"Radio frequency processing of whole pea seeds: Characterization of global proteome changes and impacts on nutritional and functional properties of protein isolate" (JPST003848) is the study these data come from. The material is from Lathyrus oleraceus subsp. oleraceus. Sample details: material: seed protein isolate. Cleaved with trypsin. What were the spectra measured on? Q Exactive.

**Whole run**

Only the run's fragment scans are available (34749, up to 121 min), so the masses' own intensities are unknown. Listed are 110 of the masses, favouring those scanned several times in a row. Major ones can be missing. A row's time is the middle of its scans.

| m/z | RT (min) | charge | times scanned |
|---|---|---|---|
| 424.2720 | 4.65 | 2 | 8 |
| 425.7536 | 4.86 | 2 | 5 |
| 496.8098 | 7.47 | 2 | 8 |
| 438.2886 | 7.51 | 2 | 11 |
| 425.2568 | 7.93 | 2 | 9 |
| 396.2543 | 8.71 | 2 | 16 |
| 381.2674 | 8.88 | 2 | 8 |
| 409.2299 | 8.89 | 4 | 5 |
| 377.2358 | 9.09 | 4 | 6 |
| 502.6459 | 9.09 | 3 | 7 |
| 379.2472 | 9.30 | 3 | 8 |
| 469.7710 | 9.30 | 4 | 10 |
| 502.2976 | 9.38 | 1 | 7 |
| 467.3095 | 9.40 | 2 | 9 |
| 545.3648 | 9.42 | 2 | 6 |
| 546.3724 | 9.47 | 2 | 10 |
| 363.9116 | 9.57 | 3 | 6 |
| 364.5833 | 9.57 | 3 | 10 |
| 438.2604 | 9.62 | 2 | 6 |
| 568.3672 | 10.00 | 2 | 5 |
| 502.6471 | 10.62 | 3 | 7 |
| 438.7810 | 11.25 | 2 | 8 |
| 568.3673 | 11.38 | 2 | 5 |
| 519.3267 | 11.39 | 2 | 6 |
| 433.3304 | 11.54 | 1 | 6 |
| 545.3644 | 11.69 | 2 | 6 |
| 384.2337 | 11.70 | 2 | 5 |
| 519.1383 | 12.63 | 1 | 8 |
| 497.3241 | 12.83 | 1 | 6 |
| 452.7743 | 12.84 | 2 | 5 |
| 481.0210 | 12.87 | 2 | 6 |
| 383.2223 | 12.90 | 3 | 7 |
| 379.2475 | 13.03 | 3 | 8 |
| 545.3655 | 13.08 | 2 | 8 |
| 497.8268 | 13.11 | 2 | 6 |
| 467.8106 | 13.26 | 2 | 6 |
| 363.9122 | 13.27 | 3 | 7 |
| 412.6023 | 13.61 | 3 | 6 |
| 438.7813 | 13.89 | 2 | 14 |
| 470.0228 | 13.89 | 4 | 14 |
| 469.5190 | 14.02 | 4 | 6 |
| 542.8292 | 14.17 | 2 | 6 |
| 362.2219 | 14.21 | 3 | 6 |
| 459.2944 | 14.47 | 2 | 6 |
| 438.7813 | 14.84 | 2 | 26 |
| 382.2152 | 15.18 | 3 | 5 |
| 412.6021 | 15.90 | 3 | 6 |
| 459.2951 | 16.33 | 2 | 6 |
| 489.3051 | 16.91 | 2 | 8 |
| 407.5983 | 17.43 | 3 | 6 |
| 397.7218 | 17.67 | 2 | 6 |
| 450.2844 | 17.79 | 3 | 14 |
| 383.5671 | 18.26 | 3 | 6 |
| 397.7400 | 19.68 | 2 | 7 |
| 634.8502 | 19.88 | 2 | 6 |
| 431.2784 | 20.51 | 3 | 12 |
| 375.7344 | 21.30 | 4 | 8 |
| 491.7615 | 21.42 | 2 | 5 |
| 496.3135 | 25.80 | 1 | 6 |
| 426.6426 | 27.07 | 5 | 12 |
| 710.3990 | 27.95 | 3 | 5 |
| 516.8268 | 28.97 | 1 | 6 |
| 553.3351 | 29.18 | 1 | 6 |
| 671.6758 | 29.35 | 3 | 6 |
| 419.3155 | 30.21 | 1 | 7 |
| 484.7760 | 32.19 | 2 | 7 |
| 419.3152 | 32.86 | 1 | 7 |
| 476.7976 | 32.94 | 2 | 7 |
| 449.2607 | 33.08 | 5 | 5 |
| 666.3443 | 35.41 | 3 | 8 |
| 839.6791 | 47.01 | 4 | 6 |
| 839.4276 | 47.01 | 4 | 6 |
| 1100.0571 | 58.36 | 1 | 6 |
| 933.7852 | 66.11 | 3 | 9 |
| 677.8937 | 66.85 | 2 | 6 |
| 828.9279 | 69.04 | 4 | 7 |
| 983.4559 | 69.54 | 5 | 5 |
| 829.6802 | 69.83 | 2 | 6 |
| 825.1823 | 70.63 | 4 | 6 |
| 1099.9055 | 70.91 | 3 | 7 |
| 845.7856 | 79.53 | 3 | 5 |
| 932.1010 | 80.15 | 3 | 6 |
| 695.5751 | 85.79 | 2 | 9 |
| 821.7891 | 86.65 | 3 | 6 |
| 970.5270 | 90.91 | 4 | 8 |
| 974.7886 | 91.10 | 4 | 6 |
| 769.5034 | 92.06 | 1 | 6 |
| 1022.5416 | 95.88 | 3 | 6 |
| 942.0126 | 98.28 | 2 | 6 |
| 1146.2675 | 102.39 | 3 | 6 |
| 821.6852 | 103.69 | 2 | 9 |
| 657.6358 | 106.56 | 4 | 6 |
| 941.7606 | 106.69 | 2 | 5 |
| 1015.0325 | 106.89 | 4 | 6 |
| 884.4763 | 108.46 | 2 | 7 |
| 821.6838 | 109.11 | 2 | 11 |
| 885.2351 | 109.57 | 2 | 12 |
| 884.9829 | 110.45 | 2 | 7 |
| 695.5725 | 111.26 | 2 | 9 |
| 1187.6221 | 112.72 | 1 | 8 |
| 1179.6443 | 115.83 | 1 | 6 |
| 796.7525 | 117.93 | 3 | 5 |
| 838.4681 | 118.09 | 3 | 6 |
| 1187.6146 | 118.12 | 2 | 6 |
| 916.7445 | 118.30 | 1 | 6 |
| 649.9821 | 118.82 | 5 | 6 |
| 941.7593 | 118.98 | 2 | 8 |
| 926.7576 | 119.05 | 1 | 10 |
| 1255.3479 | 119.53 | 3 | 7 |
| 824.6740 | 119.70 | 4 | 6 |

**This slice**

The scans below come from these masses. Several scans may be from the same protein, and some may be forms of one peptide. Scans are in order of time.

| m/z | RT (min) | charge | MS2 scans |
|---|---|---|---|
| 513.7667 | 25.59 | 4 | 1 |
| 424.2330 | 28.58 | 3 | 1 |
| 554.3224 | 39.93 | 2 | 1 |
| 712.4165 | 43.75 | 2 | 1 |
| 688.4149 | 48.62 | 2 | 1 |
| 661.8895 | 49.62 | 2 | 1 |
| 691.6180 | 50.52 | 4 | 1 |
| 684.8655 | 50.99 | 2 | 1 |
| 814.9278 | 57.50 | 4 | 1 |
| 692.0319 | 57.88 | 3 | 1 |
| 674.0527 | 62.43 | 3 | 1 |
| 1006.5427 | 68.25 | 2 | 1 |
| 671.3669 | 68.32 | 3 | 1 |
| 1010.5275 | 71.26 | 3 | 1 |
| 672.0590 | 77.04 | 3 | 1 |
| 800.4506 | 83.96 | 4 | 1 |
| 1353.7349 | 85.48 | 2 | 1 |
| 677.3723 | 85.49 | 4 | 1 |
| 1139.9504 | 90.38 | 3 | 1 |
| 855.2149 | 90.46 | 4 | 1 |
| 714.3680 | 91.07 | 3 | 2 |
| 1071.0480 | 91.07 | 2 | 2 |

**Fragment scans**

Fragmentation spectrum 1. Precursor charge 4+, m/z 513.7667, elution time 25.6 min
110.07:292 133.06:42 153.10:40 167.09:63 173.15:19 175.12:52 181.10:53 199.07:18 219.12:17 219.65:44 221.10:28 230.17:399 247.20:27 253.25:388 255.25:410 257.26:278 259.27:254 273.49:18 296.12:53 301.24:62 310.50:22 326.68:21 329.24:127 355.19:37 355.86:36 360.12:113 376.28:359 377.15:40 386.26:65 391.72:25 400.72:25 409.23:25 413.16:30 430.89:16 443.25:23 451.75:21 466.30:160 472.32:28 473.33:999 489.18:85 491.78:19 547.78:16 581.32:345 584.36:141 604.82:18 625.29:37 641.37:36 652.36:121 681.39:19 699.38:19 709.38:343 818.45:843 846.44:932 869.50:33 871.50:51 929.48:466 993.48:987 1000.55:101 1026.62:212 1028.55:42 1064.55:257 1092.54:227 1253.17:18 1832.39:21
Peptide call: (tmt)-VHDAGHM(ox)VPM(ox)DQPK(tmt)
Probability correct: 99%
Source protein: Carboxypeptidase (KIW84_064906, A0A9D4WDI8)
Interpreted peaks:
376.28 → y1
473.33 → y2
329.24 → b1
466.30 → b2
581.32 → b3
652.36 → b4
326.68 → b4^2
709.38 → b5
355.19 → b5^2
846.44 → b6
993.48 → b7
1092.54 → b8
584.36 → y3-NH3
699.38 → y4-NH3
929.48 → b7-CH4SO
1028.55 → b8-CH4SO
301.24 → a1
681.39 → a5
818.45 → a6
1064.55 → a8
360.12 → int. PM(ox)D
413.16 → int. AGHM(ox)
110.07 → immonium H
230.17 → tag ion

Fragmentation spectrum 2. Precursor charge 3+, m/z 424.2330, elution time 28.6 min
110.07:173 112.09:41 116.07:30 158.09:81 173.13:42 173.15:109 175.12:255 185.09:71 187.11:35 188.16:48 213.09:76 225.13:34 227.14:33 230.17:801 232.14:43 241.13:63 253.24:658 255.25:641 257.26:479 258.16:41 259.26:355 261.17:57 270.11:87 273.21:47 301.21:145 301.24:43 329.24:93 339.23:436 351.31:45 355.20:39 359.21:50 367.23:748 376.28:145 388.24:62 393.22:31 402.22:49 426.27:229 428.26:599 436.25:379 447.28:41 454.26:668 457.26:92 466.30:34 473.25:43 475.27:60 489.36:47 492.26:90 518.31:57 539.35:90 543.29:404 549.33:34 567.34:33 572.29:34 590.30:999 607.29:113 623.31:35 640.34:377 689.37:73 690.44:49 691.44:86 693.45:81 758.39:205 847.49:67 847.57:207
Peptide call: (tmt)-HSLPDGLM(ox)R
Probability correct: 99%
Source protein: Adenosylhomocysteinase (KIW84_052966, A0A9D4WQ43)
Interpreted peaks:
175.12 → y1
492.26 → y4
607.29 → y5
367.23 → b1
454.26 → b2
567.34 → b3
475.27 → b7^2
158.09 → y1-NH3
258.16 → y2-CH4SO
428.26 → y4-CH4SO
543.29 → y5-CH4SO
640.34 → y6-CH4SO
436.25 → b2-H2O
549.33 → b3-H2O
339.23 → a1
426.27 → a2
539.35 → a3
270.11 → int. PDG
110.07 → immonium H
112.09 → immonium R-NH3
230.17 → tag ion

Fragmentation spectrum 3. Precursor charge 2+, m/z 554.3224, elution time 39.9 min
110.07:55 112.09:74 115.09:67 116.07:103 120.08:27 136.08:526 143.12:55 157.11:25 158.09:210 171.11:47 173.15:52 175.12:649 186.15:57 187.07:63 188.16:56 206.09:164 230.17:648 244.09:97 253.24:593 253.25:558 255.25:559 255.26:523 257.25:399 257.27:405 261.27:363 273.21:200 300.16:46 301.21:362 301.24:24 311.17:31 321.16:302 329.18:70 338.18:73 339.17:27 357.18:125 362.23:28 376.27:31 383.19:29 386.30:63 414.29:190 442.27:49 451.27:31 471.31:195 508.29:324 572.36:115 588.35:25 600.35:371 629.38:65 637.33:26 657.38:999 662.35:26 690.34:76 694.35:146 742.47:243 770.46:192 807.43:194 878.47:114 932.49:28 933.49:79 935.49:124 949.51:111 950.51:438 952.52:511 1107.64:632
Peptide call: (tmt)-ALGEGIYR
Probability correct: 99%
Source protein: Uncharacterized protein (KIW84_058437, A0A9D4X7D9)
Interpreted peaks:
175.12 → y1
338.18 → y2
451.27 → y3
508.29 → y4
637.33 → y5
694.35 → y6
807.43 → y7
301.21 → b1
414.29 → b2
471.31 → b3
600.35 → b4
657.38 → b5
770.46 → b6
157.11 → y1-H2O
158.09 → y1-NH3
321.16 → y2-NH3
339.17 → y6-NH3^2
273.21 → a1
386.30 → a2
572.36 → a4
629.38 → a5
742.47 → a6
1107.64 → precursor
244.09 → int. GEG
300.16 → int. LGE
357.18 → int. LGEG
112.09 → immonium R-NH3
136.08 → immonium Y
230.17 → tag ion

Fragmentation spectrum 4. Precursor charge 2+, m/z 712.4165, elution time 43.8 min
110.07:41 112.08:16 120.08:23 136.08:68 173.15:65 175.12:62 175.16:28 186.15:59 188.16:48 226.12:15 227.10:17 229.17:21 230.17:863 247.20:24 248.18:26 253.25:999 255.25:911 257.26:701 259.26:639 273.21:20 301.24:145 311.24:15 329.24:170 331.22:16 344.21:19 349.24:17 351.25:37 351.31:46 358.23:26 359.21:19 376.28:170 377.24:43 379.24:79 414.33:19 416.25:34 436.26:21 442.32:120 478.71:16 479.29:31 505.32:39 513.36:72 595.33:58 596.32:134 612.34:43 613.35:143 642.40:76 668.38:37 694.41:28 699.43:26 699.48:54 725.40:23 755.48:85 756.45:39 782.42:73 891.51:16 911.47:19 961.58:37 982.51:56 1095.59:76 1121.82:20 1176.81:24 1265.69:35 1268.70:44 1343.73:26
Peptide call: (tmt)-VLAEGGYEK(tmt)
Probability correct: 99%
Source protein: Cleavage polyadenylation factor subunit fip1 (KIW84_051560, A0A9D4WMP9)
Interpreted peaks:
376.28 → y1
505.32 → y2
668.38 → y3
725.40 → y4
782.42 → y5
911.47 → y6
982.51 → y7
1095.59 → y8
329.24 → b1
442.32 → b2
513.36 → b3
642.40 → b4
699.43 → b5
756.45 → b6
301.24 → a1
414.33 → a2
136.08 → immonium Y
230.17 → tag ion

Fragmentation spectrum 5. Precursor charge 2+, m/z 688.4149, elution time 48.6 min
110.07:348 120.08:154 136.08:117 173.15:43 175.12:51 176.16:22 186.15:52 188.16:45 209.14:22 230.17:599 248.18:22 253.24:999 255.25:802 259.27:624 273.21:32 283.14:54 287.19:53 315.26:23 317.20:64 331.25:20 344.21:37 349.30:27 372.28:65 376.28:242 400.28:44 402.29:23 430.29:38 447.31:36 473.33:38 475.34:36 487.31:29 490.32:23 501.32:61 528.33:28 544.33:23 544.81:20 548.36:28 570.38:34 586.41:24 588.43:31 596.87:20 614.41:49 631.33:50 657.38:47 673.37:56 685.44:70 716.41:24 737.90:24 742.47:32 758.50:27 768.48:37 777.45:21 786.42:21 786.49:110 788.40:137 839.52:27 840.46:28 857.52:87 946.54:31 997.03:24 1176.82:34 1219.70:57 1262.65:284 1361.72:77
Peptide call: (tmt)-SLGADDIVK(tmt)
Probability correct: 90%
Source protein: Enoyl reductase (ER) domain-containing protein (KIW84_013055, A0A9D5BJB5)
Interpreted peaks:
376.28 → y1
475.34 → y2
588.43 → y3
946.54 → y7
317.20 → b1
430.29 → b2
487.31 → b3
673.37 → b5
788.40 → b6
685.44 → y4-H2O
402.29 → a2
230.17 → tag ion

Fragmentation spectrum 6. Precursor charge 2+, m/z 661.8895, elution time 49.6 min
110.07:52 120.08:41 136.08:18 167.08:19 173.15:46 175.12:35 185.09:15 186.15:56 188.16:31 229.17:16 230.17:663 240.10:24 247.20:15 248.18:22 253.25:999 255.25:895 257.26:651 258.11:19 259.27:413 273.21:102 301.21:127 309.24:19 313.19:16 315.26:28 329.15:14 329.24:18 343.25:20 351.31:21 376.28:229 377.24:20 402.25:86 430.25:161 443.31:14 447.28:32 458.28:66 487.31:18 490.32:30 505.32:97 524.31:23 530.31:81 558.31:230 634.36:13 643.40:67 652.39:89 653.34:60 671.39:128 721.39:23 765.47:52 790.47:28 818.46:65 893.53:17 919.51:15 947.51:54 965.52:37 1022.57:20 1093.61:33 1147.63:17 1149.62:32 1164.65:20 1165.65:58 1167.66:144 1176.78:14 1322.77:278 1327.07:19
Peptide call: (tmt)-AEQLFEK(tmt)
Probability correct: 99%
Source protein: Adenosylhomocysteinase (KIW84_052966, A0A9D4WQ43)
Interpreted peaks:
376.28 → y1
505.32 → y2
652.39 → y3
765.47 → y4
893.53 → y5
1022.57 → y6
301.21 → b1
430.25 → b2
558.31 → b3
671.39 → b4
818.46 → b5
947.51 → b6
487.31 → y2-H2O
273.21 → a1
402.25 → a2
530.31 → a3
643.40 → a4
790.47 → a5
919.51 → a6
1322.77 → precursor
120.08 → immonium F
230.17 → tag ion

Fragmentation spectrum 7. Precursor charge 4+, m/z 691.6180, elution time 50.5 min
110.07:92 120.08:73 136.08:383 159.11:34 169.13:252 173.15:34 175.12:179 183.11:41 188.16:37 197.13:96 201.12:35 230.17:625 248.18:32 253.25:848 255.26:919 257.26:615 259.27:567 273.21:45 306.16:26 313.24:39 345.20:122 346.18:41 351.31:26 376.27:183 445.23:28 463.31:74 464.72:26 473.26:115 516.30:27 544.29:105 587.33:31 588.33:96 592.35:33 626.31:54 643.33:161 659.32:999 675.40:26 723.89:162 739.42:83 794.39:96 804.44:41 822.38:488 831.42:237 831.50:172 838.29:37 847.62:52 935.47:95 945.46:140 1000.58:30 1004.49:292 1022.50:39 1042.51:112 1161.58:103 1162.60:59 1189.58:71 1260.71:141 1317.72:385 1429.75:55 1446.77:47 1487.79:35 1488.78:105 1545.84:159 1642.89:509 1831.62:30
Peptide call: (tmt)-DQADYISVPVEGPYK(tmt)PAHYR
Probability correct: 99%
Source protein: Adenosylhomocysteinase (KIW84_052966, A0A9D4WQ43)
Interpreted peaks:
175.12 → y1
643.33 → y5
1260.71 → y8
1317.72 → y9
1446.77 → y10
723.89 → y10^2
1545.84 → y11
1642.89 → y12
345.20 → b1
473.26 → b2
544.29 → b3
659.32 → b4
822.38 → b5
935.47 → b6
1022.50 → b7
626.31 → y5-NH3
1429.75 → y10-NH3
1004.49 → b7-H2O
516.30 → a3
794.39 → a5
169.13 → int. VP-CO
183.11 → int. IS-H2O
197.13 → int. VP
201.12 → int. IS
306.16 → int. PAH
675.40 → int. GPYK(tmt)
110.07 → immonium H
136.08 → immonium Y
230.17 → tag ion

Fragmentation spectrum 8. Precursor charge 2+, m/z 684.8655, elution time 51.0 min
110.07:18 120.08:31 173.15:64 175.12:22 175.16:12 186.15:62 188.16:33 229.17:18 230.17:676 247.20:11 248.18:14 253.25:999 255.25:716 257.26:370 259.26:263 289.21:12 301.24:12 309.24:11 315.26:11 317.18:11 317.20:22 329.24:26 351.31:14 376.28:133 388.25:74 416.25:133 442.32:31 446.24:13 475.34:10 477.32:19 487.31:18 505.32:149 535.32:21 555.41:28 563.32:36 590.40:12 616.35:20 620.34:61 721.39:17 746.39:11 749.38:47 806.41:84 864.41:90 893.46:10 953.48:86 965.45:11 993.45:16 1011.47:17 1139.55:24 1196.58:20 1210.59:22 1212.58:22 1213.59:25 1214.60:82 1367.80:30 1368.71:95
Peptide call: (tmt)-WFGEDEK(tmt)
Probability correct: 99%
Source protein: AAA+ ATPase domain-containing protein (KIW84_070795, A0A9D4VH48)
Interpreted peaks:
376.28 → y1
505.32 → y2
806.41 → y5
953.48 → y6
416.25 → b1
563.32 → b2
620.34 → b3
749.38 → b4
864.41 → b5
993.45 → b6
487.31 → y2-H2O
388.25 → a1
535.32 → a2
721.39 → a4
965.45 → a6
1368.71 → precursor
120.08 → immonium F
230.17 → tag ion

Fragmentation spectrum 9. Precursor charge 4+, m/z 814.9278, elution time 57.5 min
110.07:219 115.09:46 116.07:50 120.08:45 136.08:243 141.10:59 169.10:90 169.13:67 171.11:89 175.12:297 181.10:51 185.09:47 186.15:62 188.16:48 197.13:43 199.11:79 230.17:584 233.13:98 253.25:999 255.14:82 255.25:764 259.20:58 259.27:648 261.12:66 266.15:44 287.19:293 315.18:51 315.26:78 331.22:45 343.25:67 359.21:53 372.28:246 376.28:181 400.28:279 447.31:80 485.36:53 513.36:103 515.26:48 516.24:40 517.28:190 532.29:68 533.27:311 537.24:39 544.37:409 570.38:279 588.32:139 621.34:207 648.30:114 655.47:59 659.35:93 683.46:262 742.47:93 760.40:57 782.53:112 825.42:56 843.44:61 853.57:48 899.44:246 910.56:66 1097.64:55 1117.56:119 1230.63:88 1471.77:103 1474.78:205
Peptide call: (tmt)-ATDAATTM(ox)PTESNPYVSPAPVPAPTPAK(tmt)
Probability correct: 90%
Source protein: Cleavage polyadenylation factor subunit fip1 (KIW84_051560, A0A9D4WMP9)
Interpreted peaks:
376.28 → y1
447.31 → y2
544.37 → y3
742.47 → y5
910.56 → y7
517.28 → b3
588.32 → b4
659.35 → b5
760.40 → b6
843.44 → b7-H2O
136.08 → immonium Y
230.17 → tag ion

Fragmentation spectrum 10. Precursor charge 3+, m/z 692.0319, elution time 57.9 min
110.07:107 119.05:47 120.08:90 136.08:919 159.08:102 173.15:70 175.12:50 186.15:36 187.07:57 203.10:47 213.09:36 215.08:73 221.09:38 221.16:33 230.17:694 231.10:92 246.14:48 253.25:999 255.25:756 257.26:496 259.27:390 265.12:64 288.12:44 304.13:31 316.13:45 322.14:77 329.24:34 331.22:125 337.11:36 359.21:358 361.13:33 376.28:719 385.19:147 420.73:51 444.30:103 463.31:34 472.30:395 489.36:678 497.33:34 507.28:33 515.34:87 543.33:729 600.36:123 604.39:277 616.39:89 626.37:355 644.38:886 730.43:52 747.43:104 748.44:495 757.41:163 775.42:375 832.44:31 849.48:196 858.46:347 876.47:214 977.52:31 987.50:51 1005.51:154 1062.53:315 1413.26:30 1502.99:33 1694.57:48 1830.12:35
Peptide call: (tmt)-ELATMTEGYTGSDLK(tmt)
Probability correct: 99%
Source protein: AAA+ ATPase domain-containing protein (KIW84_070795, A0A9D4VH48)
Interpreted peaks:
376.28 → y1
489.36 → y2
604.39 → y3
748.44 → y5
849.48 → y6
359.21 → b1
472.30 → b2
543.33 → b3
644.38 → b4
775.42 → b5
876.47 → b6
1005.51 → b7
1062.53 → b8
730.43 → y5-H2O
626.37 → b4-H2O
757.41 → b5-H2O
858.46 → b6-H2O
987.50 → b7-H2O
331.22 → a1
444.30 → a2
515.34 → a3
616.39 → a4
747.43 → a5
977.52 → a7
159.08 → int. TG
187.07 → int. EG
203.10 → int. TE-CO
213.09 → int. TE-H2O
221.09 → int. GY
231.10 → int. TE
265.12 → int. YT
288.12 → int. TEG
304.13 → int. GYT-H2O
322.14 → int. GYT
361.13 → int. TGSD
136.08 → immonium Y
230.17 → tag ion

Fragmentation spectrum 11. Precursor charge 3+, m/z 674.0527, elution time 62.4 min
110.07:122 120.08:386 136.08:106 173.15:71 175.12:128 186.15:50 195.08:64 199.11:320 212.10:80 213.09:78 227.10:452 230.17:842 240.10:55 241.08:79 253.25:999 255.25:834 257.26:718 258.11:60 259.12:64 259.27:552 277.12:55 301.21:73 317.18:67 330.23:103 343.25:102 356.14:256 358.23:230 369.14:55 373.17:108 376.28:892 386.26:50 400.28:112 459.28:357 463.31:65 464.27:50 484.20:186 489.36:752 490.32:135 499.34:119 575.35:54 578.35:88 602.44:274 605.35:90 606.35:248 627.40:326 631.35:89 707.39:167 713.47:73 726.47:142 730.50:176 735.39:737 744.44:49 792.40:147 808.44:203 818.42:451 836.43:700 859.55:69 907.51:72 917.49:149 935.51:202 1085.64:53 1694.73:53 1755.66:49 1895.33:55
Peptide call: (tmt)-QTFETVPEEQLLK(tmt)
Probability correct: 99%
Source protein: Cleavage polyadenylation factor subunit fip1 (KIW84_051560, A0A9D4WMP9)
Interpreted peaks:
376.28 → y1
489.36 → y2
602.44 → y3
730.50 → y4
859.55 → y5
1085.64 → y7
358.23 → b1
459.28 → b2
606.35 → b3
735.39 → b4
836.43 → b5
935.51 → b6
713.47 → y4-NH3
818.42 → b5-H2O
917.49 → b6-H2O
330.23 → a1
578.35 → a3
707.39 → a4
808.44 → a5
907.51 → a6
199.11 → int. PE-CO
227.10 → int. PE
240.10 → int. EQ-H2O
258.11 → int. EQ
277.12 → int. FE
356.14 → int. PEE
484.20 → int. PEEQ
120.08 → immonium F
230.17 → tag ion

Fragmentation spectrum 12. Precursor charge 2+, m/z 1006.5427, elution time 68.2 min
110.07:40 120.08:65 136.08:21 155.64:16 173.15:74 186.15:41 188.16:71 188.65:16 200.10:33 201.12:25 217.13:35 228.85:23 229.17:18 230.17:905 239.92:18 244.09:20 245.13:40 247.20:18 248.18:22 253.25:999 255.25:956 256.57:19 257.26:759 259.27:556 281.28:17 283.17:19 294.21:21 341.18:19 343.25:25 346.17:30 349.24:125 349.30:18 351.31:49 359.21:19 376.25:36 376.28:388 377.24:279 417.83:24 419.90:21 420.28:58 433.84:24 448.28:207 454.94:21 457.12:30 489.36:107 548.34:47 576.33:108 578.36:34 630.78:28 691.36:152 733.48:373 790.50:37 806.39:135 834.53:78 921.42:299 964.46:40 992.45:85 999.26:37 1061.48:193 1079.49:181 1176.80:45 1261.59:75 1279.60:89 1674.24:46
Peptide call: (tmt)-FAQDDDASVTPFLK(tmt)
Probability correct: 99%
Source protein: Uncharacterized protein (KIW84_058437, A0A9D4X7D9)
Interpreted peaks:
376.28 → y1
489.36 → y2
733.48 → y4
834.53 → y5
377.24 → b1
448.28 → b2
576.33 → b3
691.36 → b4
806.39 → b5
921.42 → b6
992.45 → b7
1079.49 → b8
1279.60 → b10
1061.48 → b8-H2O
1261.59 → b10-H2O
349.24 → a1
420.28 → a2
548.34 → a3
964.46 → a7
346.17 → int. TPF
120.08 → immonium F
230.17 → tag ion

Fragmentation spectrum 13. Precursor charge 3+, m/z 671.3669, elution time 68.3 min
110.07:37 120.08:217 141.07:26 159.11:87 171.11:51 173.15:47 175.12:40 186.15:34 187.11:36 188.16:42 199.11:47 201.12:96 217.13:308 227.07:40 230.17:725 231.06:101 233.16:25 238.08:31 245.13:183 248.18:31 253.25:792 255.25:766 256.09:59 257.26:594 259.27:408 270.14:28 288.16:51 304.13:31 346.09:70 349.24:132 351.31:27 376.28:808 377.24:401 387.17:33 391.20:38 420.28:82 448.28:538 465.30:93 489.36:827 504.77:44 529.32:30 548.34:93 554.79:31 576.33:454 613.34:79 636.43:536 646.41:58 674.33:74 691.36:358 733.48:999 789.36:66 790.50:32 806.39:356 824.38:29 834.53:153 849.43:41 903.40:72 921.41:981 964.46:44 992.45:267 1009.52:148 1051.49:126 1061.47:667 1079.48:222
Same neutral mass as scan 12, at another charge and at about the same time. Shared peaks include scan 12's b5, b6, b7, b8, y1, y2, y4 and y5.
Peptide call: (tmt)-FAQDDDASVTPFLK(tmt)
Probability correct: 99%
Source protein: Uncharacterized protein (KIW84_058437, A0A9D4X7D9)
Interpreted peaks:
376.28 → y1
489.36 → y2
636.43 → y3
733.48 → y4
834.53 → y5
377.24 → b1
448.28 → b2
576.33 → b3
691.36 → b4
806.39 → b5
921.41 → b6
992.45 → b7
1079.48 → b8
674.33 → b4-NH3
789.36 → b5-NH3
903.40 → b6-H2O
1061.47 → b8-H2O
349.24 → a1
420.28 → a2
548.34 → a3
964.46 → a7
1051.49 → a8
159.11 → int. SV-CO
171.11 → int. TP-CO
187.11 → int. SV
199.11 → int. TP
201.12 → int. VT
217.13 → int. PF-CO
231.06 → int. DD
245.13 → int. PF
270.14 → int. SVT-H2O
288.16 → int. SVT
346.09 → int. DDD
120.08 → immonium F
230.17 → tag ion

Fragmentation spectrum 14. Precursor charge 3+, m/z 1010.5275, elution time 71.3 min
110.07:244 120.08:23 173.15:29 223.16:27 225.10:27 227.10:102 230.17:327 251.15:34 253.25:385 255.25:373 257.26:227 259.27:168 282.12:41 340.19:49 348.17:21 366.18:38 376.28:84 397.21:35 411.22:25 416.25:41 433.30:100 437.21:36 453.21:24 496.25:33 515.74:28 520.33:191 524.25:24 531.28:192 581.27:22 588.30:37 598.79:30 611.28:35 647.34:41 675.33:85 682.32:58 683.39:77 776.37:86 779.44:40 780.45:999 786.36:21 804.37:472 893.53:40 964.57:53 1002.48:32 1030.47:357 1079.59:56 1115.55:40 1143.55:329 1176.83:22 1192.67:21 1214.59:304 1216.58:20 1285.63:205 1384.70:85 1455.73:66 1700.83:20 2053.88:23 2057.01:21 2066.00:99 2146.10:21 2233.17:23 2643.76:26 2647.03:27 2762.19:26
Peptide call: (tmt)-WDGSEPELAAVATGSHIDAIPYSGK(tmt)
Probability correct: 99%
Source protein: Ureidoglycolate hydrolase (KIW84_063668, A0A9D5A541)
Interpreted peaks:
376.28 → y1
433.30 → y2
520.33 → y3
683.39 → y4
780.45 → y5
893.53 → y6
964.57 → y7
1079.59 → y8
1192.67 → y9
416.25 → b1
531.28 → b2
588.30 → b3
675.33 → b4
804.37 → b5
1030.47 → b7
1143.55 → b8
1214.59 → b9
1285.63 → b10
1384.70 → b11
1455.73 → b12
1700.83 → b15
2066.00 → b18
786.36 → b5-H2O
647.34 → a4
776.37 → a5
1002.48 → a7
1115.55 → a8
223.16 → int. HI-CO
225.10 → int. SH
227.10 → int. EP
251.15 → int. HI
282.12 → int. GSH
340.19 → int. PEL
366.18 → int. HID
397.21 → int. DAIP
411.22 → int. PELA
437.21 → int. HIDA
453.21 → int. SHID
110.07 → immonium H
230.17 → tag ion

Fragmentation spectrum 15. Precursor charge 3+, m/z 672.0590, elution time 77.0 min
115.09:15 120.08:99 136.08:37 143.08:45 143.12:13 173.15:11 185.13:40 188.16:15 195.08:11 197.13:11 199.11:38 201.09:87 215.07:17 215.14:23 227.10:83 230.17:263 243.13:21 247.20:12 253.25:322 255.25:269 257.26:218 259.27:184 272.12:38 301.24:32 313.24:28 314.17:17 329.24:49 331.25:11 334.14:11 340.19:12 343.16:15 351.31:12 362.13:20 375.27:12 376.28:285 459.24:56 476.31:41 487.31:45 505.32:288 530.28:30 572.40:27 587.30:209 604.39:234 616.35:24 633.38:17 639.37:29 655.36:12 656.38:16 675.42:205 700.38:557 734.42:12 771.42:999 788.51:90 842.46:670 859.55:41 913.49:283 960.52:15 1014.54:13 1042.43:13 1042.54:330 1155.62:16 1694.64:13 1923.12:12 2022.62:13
Peptide call: (tmt)-NDAGLAAAELALAVEK(tmt)
Probability correct: 99%
Source protein: Ureidoglycolate hydrolase (KIW84_063668, A0A9D5A541)
Interpreted peaks:
376.28 → y1
505.32 → y2
604.39 → y3
675.42 → y4
788.51 → y5
859.55 → y6
459.24 → b2
530.28 → b3
587.30 → b4
700.38 → b5
771.42 → b6
842.46 → b7
913.49 → b8
1042.54 → b9
1155.62 → b10
487.31 → y2-H2O
1014.54 → a9
115.09 → int. AA-CO
143.08 → int. AA
185.13 → int. LA
201.09 → int. AE
215.14 → int. EL-CO
243.13 → int. EL
272.12 → int. AAE
314.17 → int. AEL
343.16 → int. AAAE
230.17 → tag ion

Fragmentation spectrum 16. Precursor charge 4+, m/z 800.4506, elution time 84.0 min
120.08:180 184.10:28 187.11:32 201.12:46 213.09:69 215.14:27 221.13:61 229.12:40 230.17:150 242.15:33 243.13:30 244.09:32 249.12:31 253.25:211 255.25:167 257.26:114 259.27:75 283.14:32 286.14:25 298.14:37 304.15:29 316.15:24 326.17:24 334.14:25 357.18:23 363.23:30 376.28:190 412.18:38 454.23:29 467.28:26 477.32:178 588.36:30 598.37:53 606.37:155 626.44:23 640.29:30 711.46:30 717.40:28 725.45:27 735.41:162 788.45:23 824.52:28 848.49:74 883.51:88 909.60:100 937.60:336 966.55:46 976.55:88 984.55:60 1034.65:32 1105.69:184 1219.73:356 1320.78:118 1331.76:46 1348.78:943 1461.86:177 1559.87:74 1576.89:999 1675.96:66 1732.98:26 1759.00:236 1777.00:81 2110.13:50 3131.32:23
Peptide call: (tmt)-IRPEVIPANEIDVTFADIGALEETK(tmt)
Probability correct: 99%
Source protein: AAA+ ATPase domain-containing protein (KIW84_070795, A0A9D4VH48)
Interpreted peaks:
376.28 → y1
477.32 → y2
606.37 → y3
735.41 → y4
848.49 → y5
976.55 → y7
725.45 → b4
363.23 → b4^2
824.52 → b5
937.60 → b6
1034.65 → b7
1105.69 → b8
1219.73 → b9
1348.78 → b10
1461.86 → b11
1576.89 → b12
1675.96 → b13
1777.00 → b14
2110.13 → b17
588.36 → y3-H2O
717.40 → y4-H2O
1331.76 → b10-NH3
1559.87 → b12-NH3
1759.00 → b14-H2O
909.60 → a6
1320.78 → a10
201.12 → int. VT
215.14 → int. EI-CO
221.13 → int. TF-CO
229.12 → int. EV
242.15 → int. IGA
243.13 → int. EI
244.09 → int. NE
249.12 → int. TF
283.14 → int. PAN
286.14 → int. DIG
298.14 → int. DVT-H2O
316.15 → int. DVT
326.17 → int. PEV
334.14 → int. FAD
357.18 → int. NEI
412.18 → int. PANE
640.29 → int. PANEID
120.08 → immonium F
230.17 → tag ion

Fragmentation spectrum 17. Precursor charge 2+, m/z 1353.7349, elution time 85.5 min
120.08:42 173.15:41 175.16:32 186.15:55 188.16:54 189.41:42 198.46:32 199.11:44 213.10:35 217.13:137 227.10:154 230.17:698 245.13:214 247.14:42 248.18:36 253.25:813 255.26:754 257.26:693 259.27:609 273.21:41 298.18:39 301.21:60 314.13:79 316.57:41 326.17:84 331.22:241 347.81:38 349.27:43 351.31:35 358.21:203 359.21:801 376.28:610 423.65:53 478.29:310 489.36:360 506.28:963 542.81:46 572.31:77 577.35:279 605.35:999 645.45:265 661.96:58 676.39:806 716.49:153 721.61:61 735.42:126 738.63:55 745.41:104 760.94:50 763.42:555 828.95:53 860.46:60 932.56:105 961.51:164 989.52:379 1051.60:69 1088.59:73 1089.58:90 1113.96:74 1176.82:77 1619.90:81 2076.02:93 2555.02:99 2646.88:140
Peptide call: (tmt)-EFVASPEVPFIVDDSEAGVLK(tmt)
Probability correct: 99%
Source protein: Carboxypeptidase (KIW84_064906, A0A9D4WDI8)
Interpreted peaks:
376.28 → y1
489.36 → y2
645.45 → y4
716.49 → y5
932.56 → y7
359.21 → b1
506.28 → b2
605.35 → b3
676.39 → b4
763.42 → b5
989.52 → b7
745.41 → b5-H2O
331.22 → a1
478.29 → a2
577.35 → a3
735.42 → a5
199.11 → int. PE-CO
217.13 → int. PF-CO
227.10 → int. PE
245.13 → int. PF
247.14 → int. FV
314.13 → int. SPE
326.17 → int. PEV
358.21 → int. PFI
572.31 → int. PFIVD
120.08 → immonium F
230.17 → tag ion

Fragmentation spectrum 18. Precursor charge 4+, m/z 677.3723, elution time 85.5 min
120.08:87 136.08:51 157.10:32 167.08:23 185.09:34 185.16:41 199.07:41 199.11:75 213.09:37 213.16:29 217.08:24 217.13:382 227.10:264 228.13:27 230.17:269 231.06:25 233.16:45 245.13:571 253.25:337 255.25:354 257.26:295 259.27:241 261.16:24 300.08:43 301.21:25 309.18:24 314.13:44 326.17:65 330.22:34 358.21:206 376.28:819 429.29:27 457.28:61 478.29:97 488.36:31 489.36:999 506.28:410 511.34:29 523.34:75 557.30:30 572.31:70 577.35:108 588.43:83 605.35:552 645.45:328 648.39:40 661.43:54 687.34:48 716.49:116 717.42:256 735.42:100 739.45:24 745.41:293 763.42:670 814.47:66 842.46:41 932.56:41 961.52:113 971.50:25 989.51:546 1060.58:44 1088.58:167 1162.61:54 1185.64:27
Same neutral mass as scan 17, at another charge and at about the same time. Recurring here: that scan's b3, b5, b7, y1, y2, y4, y5 and y7.
Peptide call: (tmt)-EFVASPEVPFIVDDSEAGVLK(tmt)
Probability correct: 99%
Source protein: Carboxypeptidase (KIW84_064906, A0A9D4WDI8)
Interpreted peaks:
376.28 → y1
489.36 → y2
588.43 → y3
645.45 → y4
716.49 → y5
932.56 → y7
1162.61 → y9
506.28 → b2
605.35 → b3
763.42 → b5
989.51 → b7
1088.58 → b8
1185.64 → b9
745.41 → b5-H2O
842.46 → b6-H2O
971.50 → b7-H2O
478.29 → a2
577.35 → a3
735.42 → a5
961.52 → a7
1060.58 → a8
157.10 → int. GV
167.08 → int. SP-H2O
185.09 → int. SP
185.16 → int. IV-CO
199.07 → int. SE-H2O
199.11 → int. PE-CO
213.16 → int. IV
217.08 → int. SE
217.13 → int. PF-CO
227.10 → int. PE
228.13 → int. AGV
231.06 → int. DD
233.16 → int. FI-CO
245.13 → int. PF
261.16 → int. FI
314.13 → int. SPE
326.17 → int. PEV
358.21 → int. PFI
457.28 → int. VPFI
572.31 → int. PFIVD
687.34 → int. PFIVDD
120.08 → immonium F
230.17 → tag ion

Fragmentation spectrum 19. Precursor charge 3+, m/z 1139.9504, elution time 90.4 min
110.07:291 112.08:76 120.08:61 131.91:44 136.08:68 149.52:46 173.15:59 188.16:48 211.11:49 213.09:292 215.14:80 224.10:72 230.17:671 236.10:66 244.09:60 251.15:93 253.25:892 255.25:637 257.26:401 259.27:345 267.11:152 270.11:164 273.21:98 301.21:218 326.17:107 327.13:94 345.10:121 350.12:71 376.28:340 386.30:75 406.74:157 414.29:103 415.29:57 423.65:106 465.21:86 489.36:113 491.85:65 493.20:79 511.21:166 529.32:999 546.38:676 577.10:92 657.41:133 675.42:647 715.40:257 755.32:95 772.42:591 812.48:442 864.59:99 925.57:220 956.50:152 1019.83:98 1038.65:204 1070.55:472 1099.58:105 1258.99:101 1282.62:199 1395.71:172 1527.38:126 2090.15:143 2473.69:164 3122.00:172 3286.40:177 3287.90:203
Peptide call: (tmt)-ALDWGPSGGPDLIVDDGGDVTLLIHEGLK(tmt)
Probability correct: 99%
Source protein: Adenosylhomocysteinase (KIW84_052966, A0A9D4WQ43)
Interpreted peaks:
376.28 → y1
489.36 → y2
546.38 → y3
675.42 → y4
812.48 → y5
406.74 → y5^2
925.57 → y6
1038.65 → y7
301.21 → b1
414.29 → b2
529.32 → b3
715.40 → b4
772.42 → b5
956.50 → b7
1070.55 → b9
1282.62 → b11
1395.71 → b12
657.41 → y4-H2O
273.21 → a1
386.30 → a2
213.09 → int. PD
215.14 → int. TL
251.15 → int. IH
267.11 → int. HE
270.11 → int. GPD
326.17 → int. PDL
327.13 → int. GGPD
345.10 → int. DDGG
511.21 → int. PSGGPD
110.07 → immonium H
230.17 → tag ion

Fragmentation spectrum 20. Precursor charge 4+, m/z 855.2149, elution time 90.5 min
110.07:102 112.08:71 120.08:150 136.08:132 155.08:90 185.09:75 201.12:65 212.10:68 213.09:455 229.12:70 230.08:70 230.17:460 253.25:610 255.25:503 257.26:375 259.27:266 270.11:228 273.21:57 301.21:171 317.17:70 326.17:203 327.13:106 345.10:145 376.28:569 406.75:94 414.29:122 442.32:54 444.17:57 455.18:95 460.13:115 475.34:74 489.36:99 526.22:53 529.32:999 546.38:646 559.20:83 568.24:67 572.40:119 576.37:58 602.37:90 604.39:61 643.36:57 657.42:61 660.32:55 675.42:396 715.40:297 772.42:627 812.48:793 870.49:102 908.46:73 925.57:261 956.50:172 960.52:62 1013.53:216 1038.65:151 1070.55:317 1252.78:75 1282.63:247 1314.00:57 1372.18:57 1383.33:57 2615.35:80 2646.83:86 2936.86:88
The same neutral mass as scan 19, in a different charge state and at about the same time. The peaks in common include that scan's y1, y2, y3, y4, y5, y5^2, y6 and y7.
Peptide call: (tmt)-ALDWGPSGGPDLIVDDGGDVTLLIHEGLK(tmt)
Probability correct: 99%
Source protein: Adenosylhomocysteinase (KIW84_052966, A0A9D4WQ43)
Interpreted peaks:
376.28 → y1
489.36 → y2
546.38 → y3
675.42 → y4
812.48 → y5
406.75 → y5^2
925.57 → y6
1038.65 → y7
576.37 → y8^2
1252.78 → y9
301.21 → b1
414.29 → b2
529.32 → b3
715.40 → b4
772.42 → b5
956.50 → b7
1013.53 → b8
1070.55 → b9
1282.63 → b11
657.42 → y4-H2O
273.21 → a1
155.08 → int. GP
185.09 → int. PS
201.12 → int. VT
212.10 → int. GGP
213.09 → int. PD
229.12 → int. LD
230.08 → int. DGG
270.11 → int. GPD
326.17 → int. PDL
327.13 → int. GGPD
345.10 → int. DDGG
110.07 → immonium H
230.17 → tag ion

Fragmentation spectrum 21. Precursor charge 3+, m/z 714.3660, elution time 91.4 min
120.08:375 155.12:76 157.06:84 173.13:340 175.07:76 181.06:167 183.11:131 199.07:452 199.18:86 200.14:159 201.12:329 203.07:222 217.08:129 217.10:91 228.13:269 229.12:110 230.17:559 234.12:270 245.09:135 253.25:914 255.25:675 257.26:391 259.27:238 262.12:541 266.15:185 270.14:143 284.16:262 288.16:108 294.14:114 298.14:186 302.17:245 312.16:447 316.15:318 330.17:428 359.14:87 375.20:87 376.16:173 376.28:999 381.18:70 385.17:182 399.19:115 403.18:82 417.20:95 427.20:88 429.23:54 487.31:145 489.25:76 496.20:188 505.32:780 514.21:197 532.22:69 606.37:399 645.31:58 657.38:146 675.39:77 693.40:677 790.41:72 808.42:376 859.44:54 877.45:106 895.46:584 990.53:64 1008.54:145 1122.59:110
Peptide call: (ac)-SSLSDLINFNLSDSTEK(tmt)
Probability correct: 99%
Source protein: Glutamine synthetase root isozyme A (GS3A, P07694) (or a close relative)
Interpreted peaks:
376.28 → y1
505.32 → y2
606.37 → y3
693.40 → y4
808.42 → y5
895.46 → y6
1008.54 → y7
1122.59 → y8
217.08 → b2
330.17 → b3
417.20 → b4
532.22 → b5
645.31 → b6
487.31 → y2-H2O
675.39 → y4-H2O
790.41 → y5-H2O
877.45 → y6-H2O
990.53 → y7-H2O
199.07 → b2-H2O
312.16 → b3-H2O
399.19 → b4-H2O
514.21 → b5-H2O
302.17 → a3
173.13 → int. SL-CO
175.07 → int. SD-CO
183.11 → int. SL-H2O
200.14 → int. IN-CO
201.12 → int. SL
203.07 → int. SD
228.13 → int. IN
229.12 → int. DL
234.12 → int. NF-CO
262.12 → int. NF
270.14 → int. SLS-H2O
288.16 → int. SLS
298.14 → int. LSD-H2O
316.15 → int. LSD
375.20 → int. INF
376.16 → int. NFN
403.18 → int. SLSD
429.23 → int. LSDL
489.25 → int. INFN
120.08 → immonium F
230.17 → tag ion

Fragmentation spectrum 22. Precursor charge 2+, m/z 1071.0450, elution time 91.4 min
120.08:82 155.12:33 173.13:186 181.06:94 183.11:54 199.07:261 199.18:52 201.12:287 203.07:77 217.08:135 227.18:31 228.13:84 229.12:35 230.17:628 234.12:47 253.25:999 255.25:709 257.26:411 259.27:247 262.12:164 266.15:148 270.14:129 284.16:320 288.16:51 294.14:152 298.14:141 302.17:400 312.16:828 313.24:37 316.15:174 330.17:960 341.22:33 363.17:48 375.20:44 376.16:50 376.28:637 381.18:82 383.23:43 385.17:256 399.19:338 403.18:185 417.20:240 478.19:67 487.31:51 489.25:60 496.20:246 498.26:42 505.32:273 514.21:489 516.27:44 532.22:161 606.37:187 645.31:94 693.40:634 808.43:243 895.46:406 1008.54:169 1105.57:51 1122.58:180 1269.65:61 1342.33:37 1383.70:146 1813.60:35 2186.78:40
The same neutral mass as scan 21, in a different charge state and at about the same time. Shared peaks include that scan's y1, y2, y3, y4, y5, y6, y7 and y8.
Peptide call: (ac)-SSLSDLINFNLSDSTEK(tmt)
Probability correct: 99%
Source protein: Glutamine synthetase root isozyme A (GS3A, P07694) (or a close relative)
Interpreted peaks:
376.28 → y1
505.32 → y2
606.37 → y3
693.40 → y4
808.43 → y5
895.46 → y6
1008.54 → y7
1122.58 → y8
1269.65 → y9
1383.70 → y10
217.08 → b2
330.17 → b3
417.20 → b4
532.22 → b5
645.31 → b6
487.31 → y2-H2O
199.07 → b2-H2O
312.16 → b3-H2O
399.19 → b4-H2O
514.21 → b5-H2O
302.17 → a3
173.13 → int. SL-CO
183.11 → int. SL-H2O
199.18 → int. LI-CO
201.12 → int. SL
203.07 → int. SD
227.18 → int. LI
228.13 → int. IN
229.12 → int. DL
234.12 → int. NF-CO
262.12 → int. NF
270.14 → int. SLS-H2O
288.16 → int. SLS
298.14 → int. LSD-H2O
316.15 → int. LSD
341.22 → int. LIN
375.20 → int. INF
376.16 → int. NFN
403.18 → int. SLSD
489.25 → int. INFN
120.08 → immonium F
230.17 → tag ion

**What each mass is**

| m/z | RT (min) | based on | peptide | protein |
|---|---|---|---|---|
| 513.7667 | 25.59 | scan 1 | (tmt)-VHDAGHM(ox)VPM(ox)DQPK(tmt) | Carboxypeptidase (A0A9D4WDI8) |
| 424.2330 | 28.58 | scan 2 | (tmt)-HSLPDGLM(ox)R | Adenosylhomocysteinase (A0A9D4WQ43) |
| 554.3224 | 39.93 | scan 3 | (tmt)-ALGEGIYR | Uncharacterized protein (A0A9D4X7D9) |
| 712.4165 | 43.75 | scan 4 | (tmt)-VLAEGGYEK(tmt) | Cleavage polyadenylation factor subunit fip1 (A0A9D4WMP9) |
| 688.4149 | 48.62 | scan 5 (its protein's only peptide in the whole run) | (tmt)-SLGADDIVK(tmt) | Enoyl reductase (ER) domain-containing protein (A0A9D5BJB5) (rests on one peptide) |
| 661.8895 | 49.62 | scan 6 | (tmt)-AEQLFEK(tmt) | Adenosylhomocysteinase (A0A9D4WQ43) |
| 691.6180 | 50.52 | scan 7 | (tmt)-DQADYISVPVEGPYK(tmt)PAHYR | Adenosylhomocysteinase (A0A9D4WQ43) |
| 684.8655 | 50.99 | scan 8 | (tmt)-WFGEDEK(tmt) | AAA+ ATPase domain-containing protein (A0A9D4VH48) |
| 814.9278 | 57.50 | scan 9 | (tmt)-ATDAATTM(ox)PTESNPYVSPAPVPAPTPAK(tmt) | Cleavage polyadenylation factor subunit fip1 (A0A9D4WMP9) |
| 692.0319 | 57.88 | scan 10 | (tmt)-ELATMTEGYTGSDLK(tmt) | AAA+ ATPase domain-containing protein (A0A9D4VH48) |
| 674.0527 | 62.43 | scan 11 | (tmt)-QTFETVPEEQLLK(tmt) | Cleavage polyadenylation factor subunit fip1 (A0A9D4WMP9) |
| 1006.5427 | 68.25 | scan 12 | (tmt)-FAQDDDASVTPFLK(tmt) | Uncharacterized protein (A0A9D4X7D9) |
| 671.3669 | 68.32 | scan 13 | (tmt)-FAQDDDASVTPFLK(tmt) | Uncharacterized protein (A0A9D4X7D9) |
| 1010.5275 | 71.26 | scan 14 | (tmt)-WDGSEPELAAVATGSHIDAIPYSGK(tmt) | Ureidoglycolate hydrolase (A0A9D5A541) |
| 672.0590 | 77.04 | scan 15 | (tmt)-NDAGLAAAELALAVEK(tmt) | Ureidoglycolate hydrolase (A0A9D5A541) |
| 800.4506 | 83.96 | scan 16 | (tmt)-IRPEVIPANEIDVTFADIGALEETK(tmt) | AAA+ ATPase domain-containing protein (A0A9D4VH48) |
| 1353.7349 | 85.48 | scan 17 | (tmt)-EFVASPEVPFIVDDSEAGVLK(tmt) | Carboxypeptidase (A0A9D4WDI8) |
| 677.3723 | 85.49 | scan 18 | (tmt)-EFVASPEVPFIVDDSEAGVLK(tmt) | Carboxypeptidase (A0A9D4WDI8) |
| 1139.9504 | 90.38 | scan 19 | (tmt)-ALDWGPSGGPDLIVDDGGDVTLLIHEGLK(tmt) | Adenosylhomocysteinase (A0A9D4WQ43) |
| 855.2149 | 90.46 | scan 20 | (tmt)-ALDWGPSGGPDLIVDDGGDVTLLIHEGLK(tmt) | Adenosylhomocysteinase (A0A9D4WQ43) |
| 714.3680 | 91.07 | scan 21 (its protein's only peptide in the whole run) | (ac)-SSLSDLINFNLSDSTEK(tmt) | GS3A (or a close relative) (rests on one peptide) |
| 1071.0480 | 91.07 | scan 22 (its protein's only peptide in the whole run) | (ac)-SSLSDLINFNLSDSTEK(tmt) | GS3A (or a close relative) (rests on one peptide) |

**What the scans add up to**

- Scans 1, 17 and 18: 2 peptides of Carboxypeptidase (KIW84_064906, A0A9D4WDI8). These scans cover residues 431-451 and 461-474 of its 502 residues.
- Scans 2, 6, 7, 19 and 20: 4 peptides of Adenosylhomocysteinase (KIW84_052966, A0A9D4WQ43). These scans cover residues 124-159, 246-254 and 465-484 of its 485 residues.
- Scans 3, 12 and 13: 2 peptides of Uncharacterized protein (KIW84_058437, A0A9D4X7D9). These scans cover residues 132-139 and 265-278 of its 282 residues.
- Scans 4, 9 and 11: 3 peptides of Cleavage polyadenylation factor subunit fip1 (KIW84_051560, A0A9D4WMP9). These scans cover residues 49-76, 131-139 and 143-155 of its 258 residues.
- Scans 8, 10 and 16: 3 peptides of AAA+ ATPase domain-containing protein (KIW84_070795, A0A9D4VH48). These scans cover residues 535-559, 624-630 and 745-759 of its 862 residues.
- Scans 14 and 15: 2 peptides of Ureidoglycolate hydrolase (KIW84_063668, A0A9D5A541). These scans cover residues 82-106 and 257-272 of its 433 residues.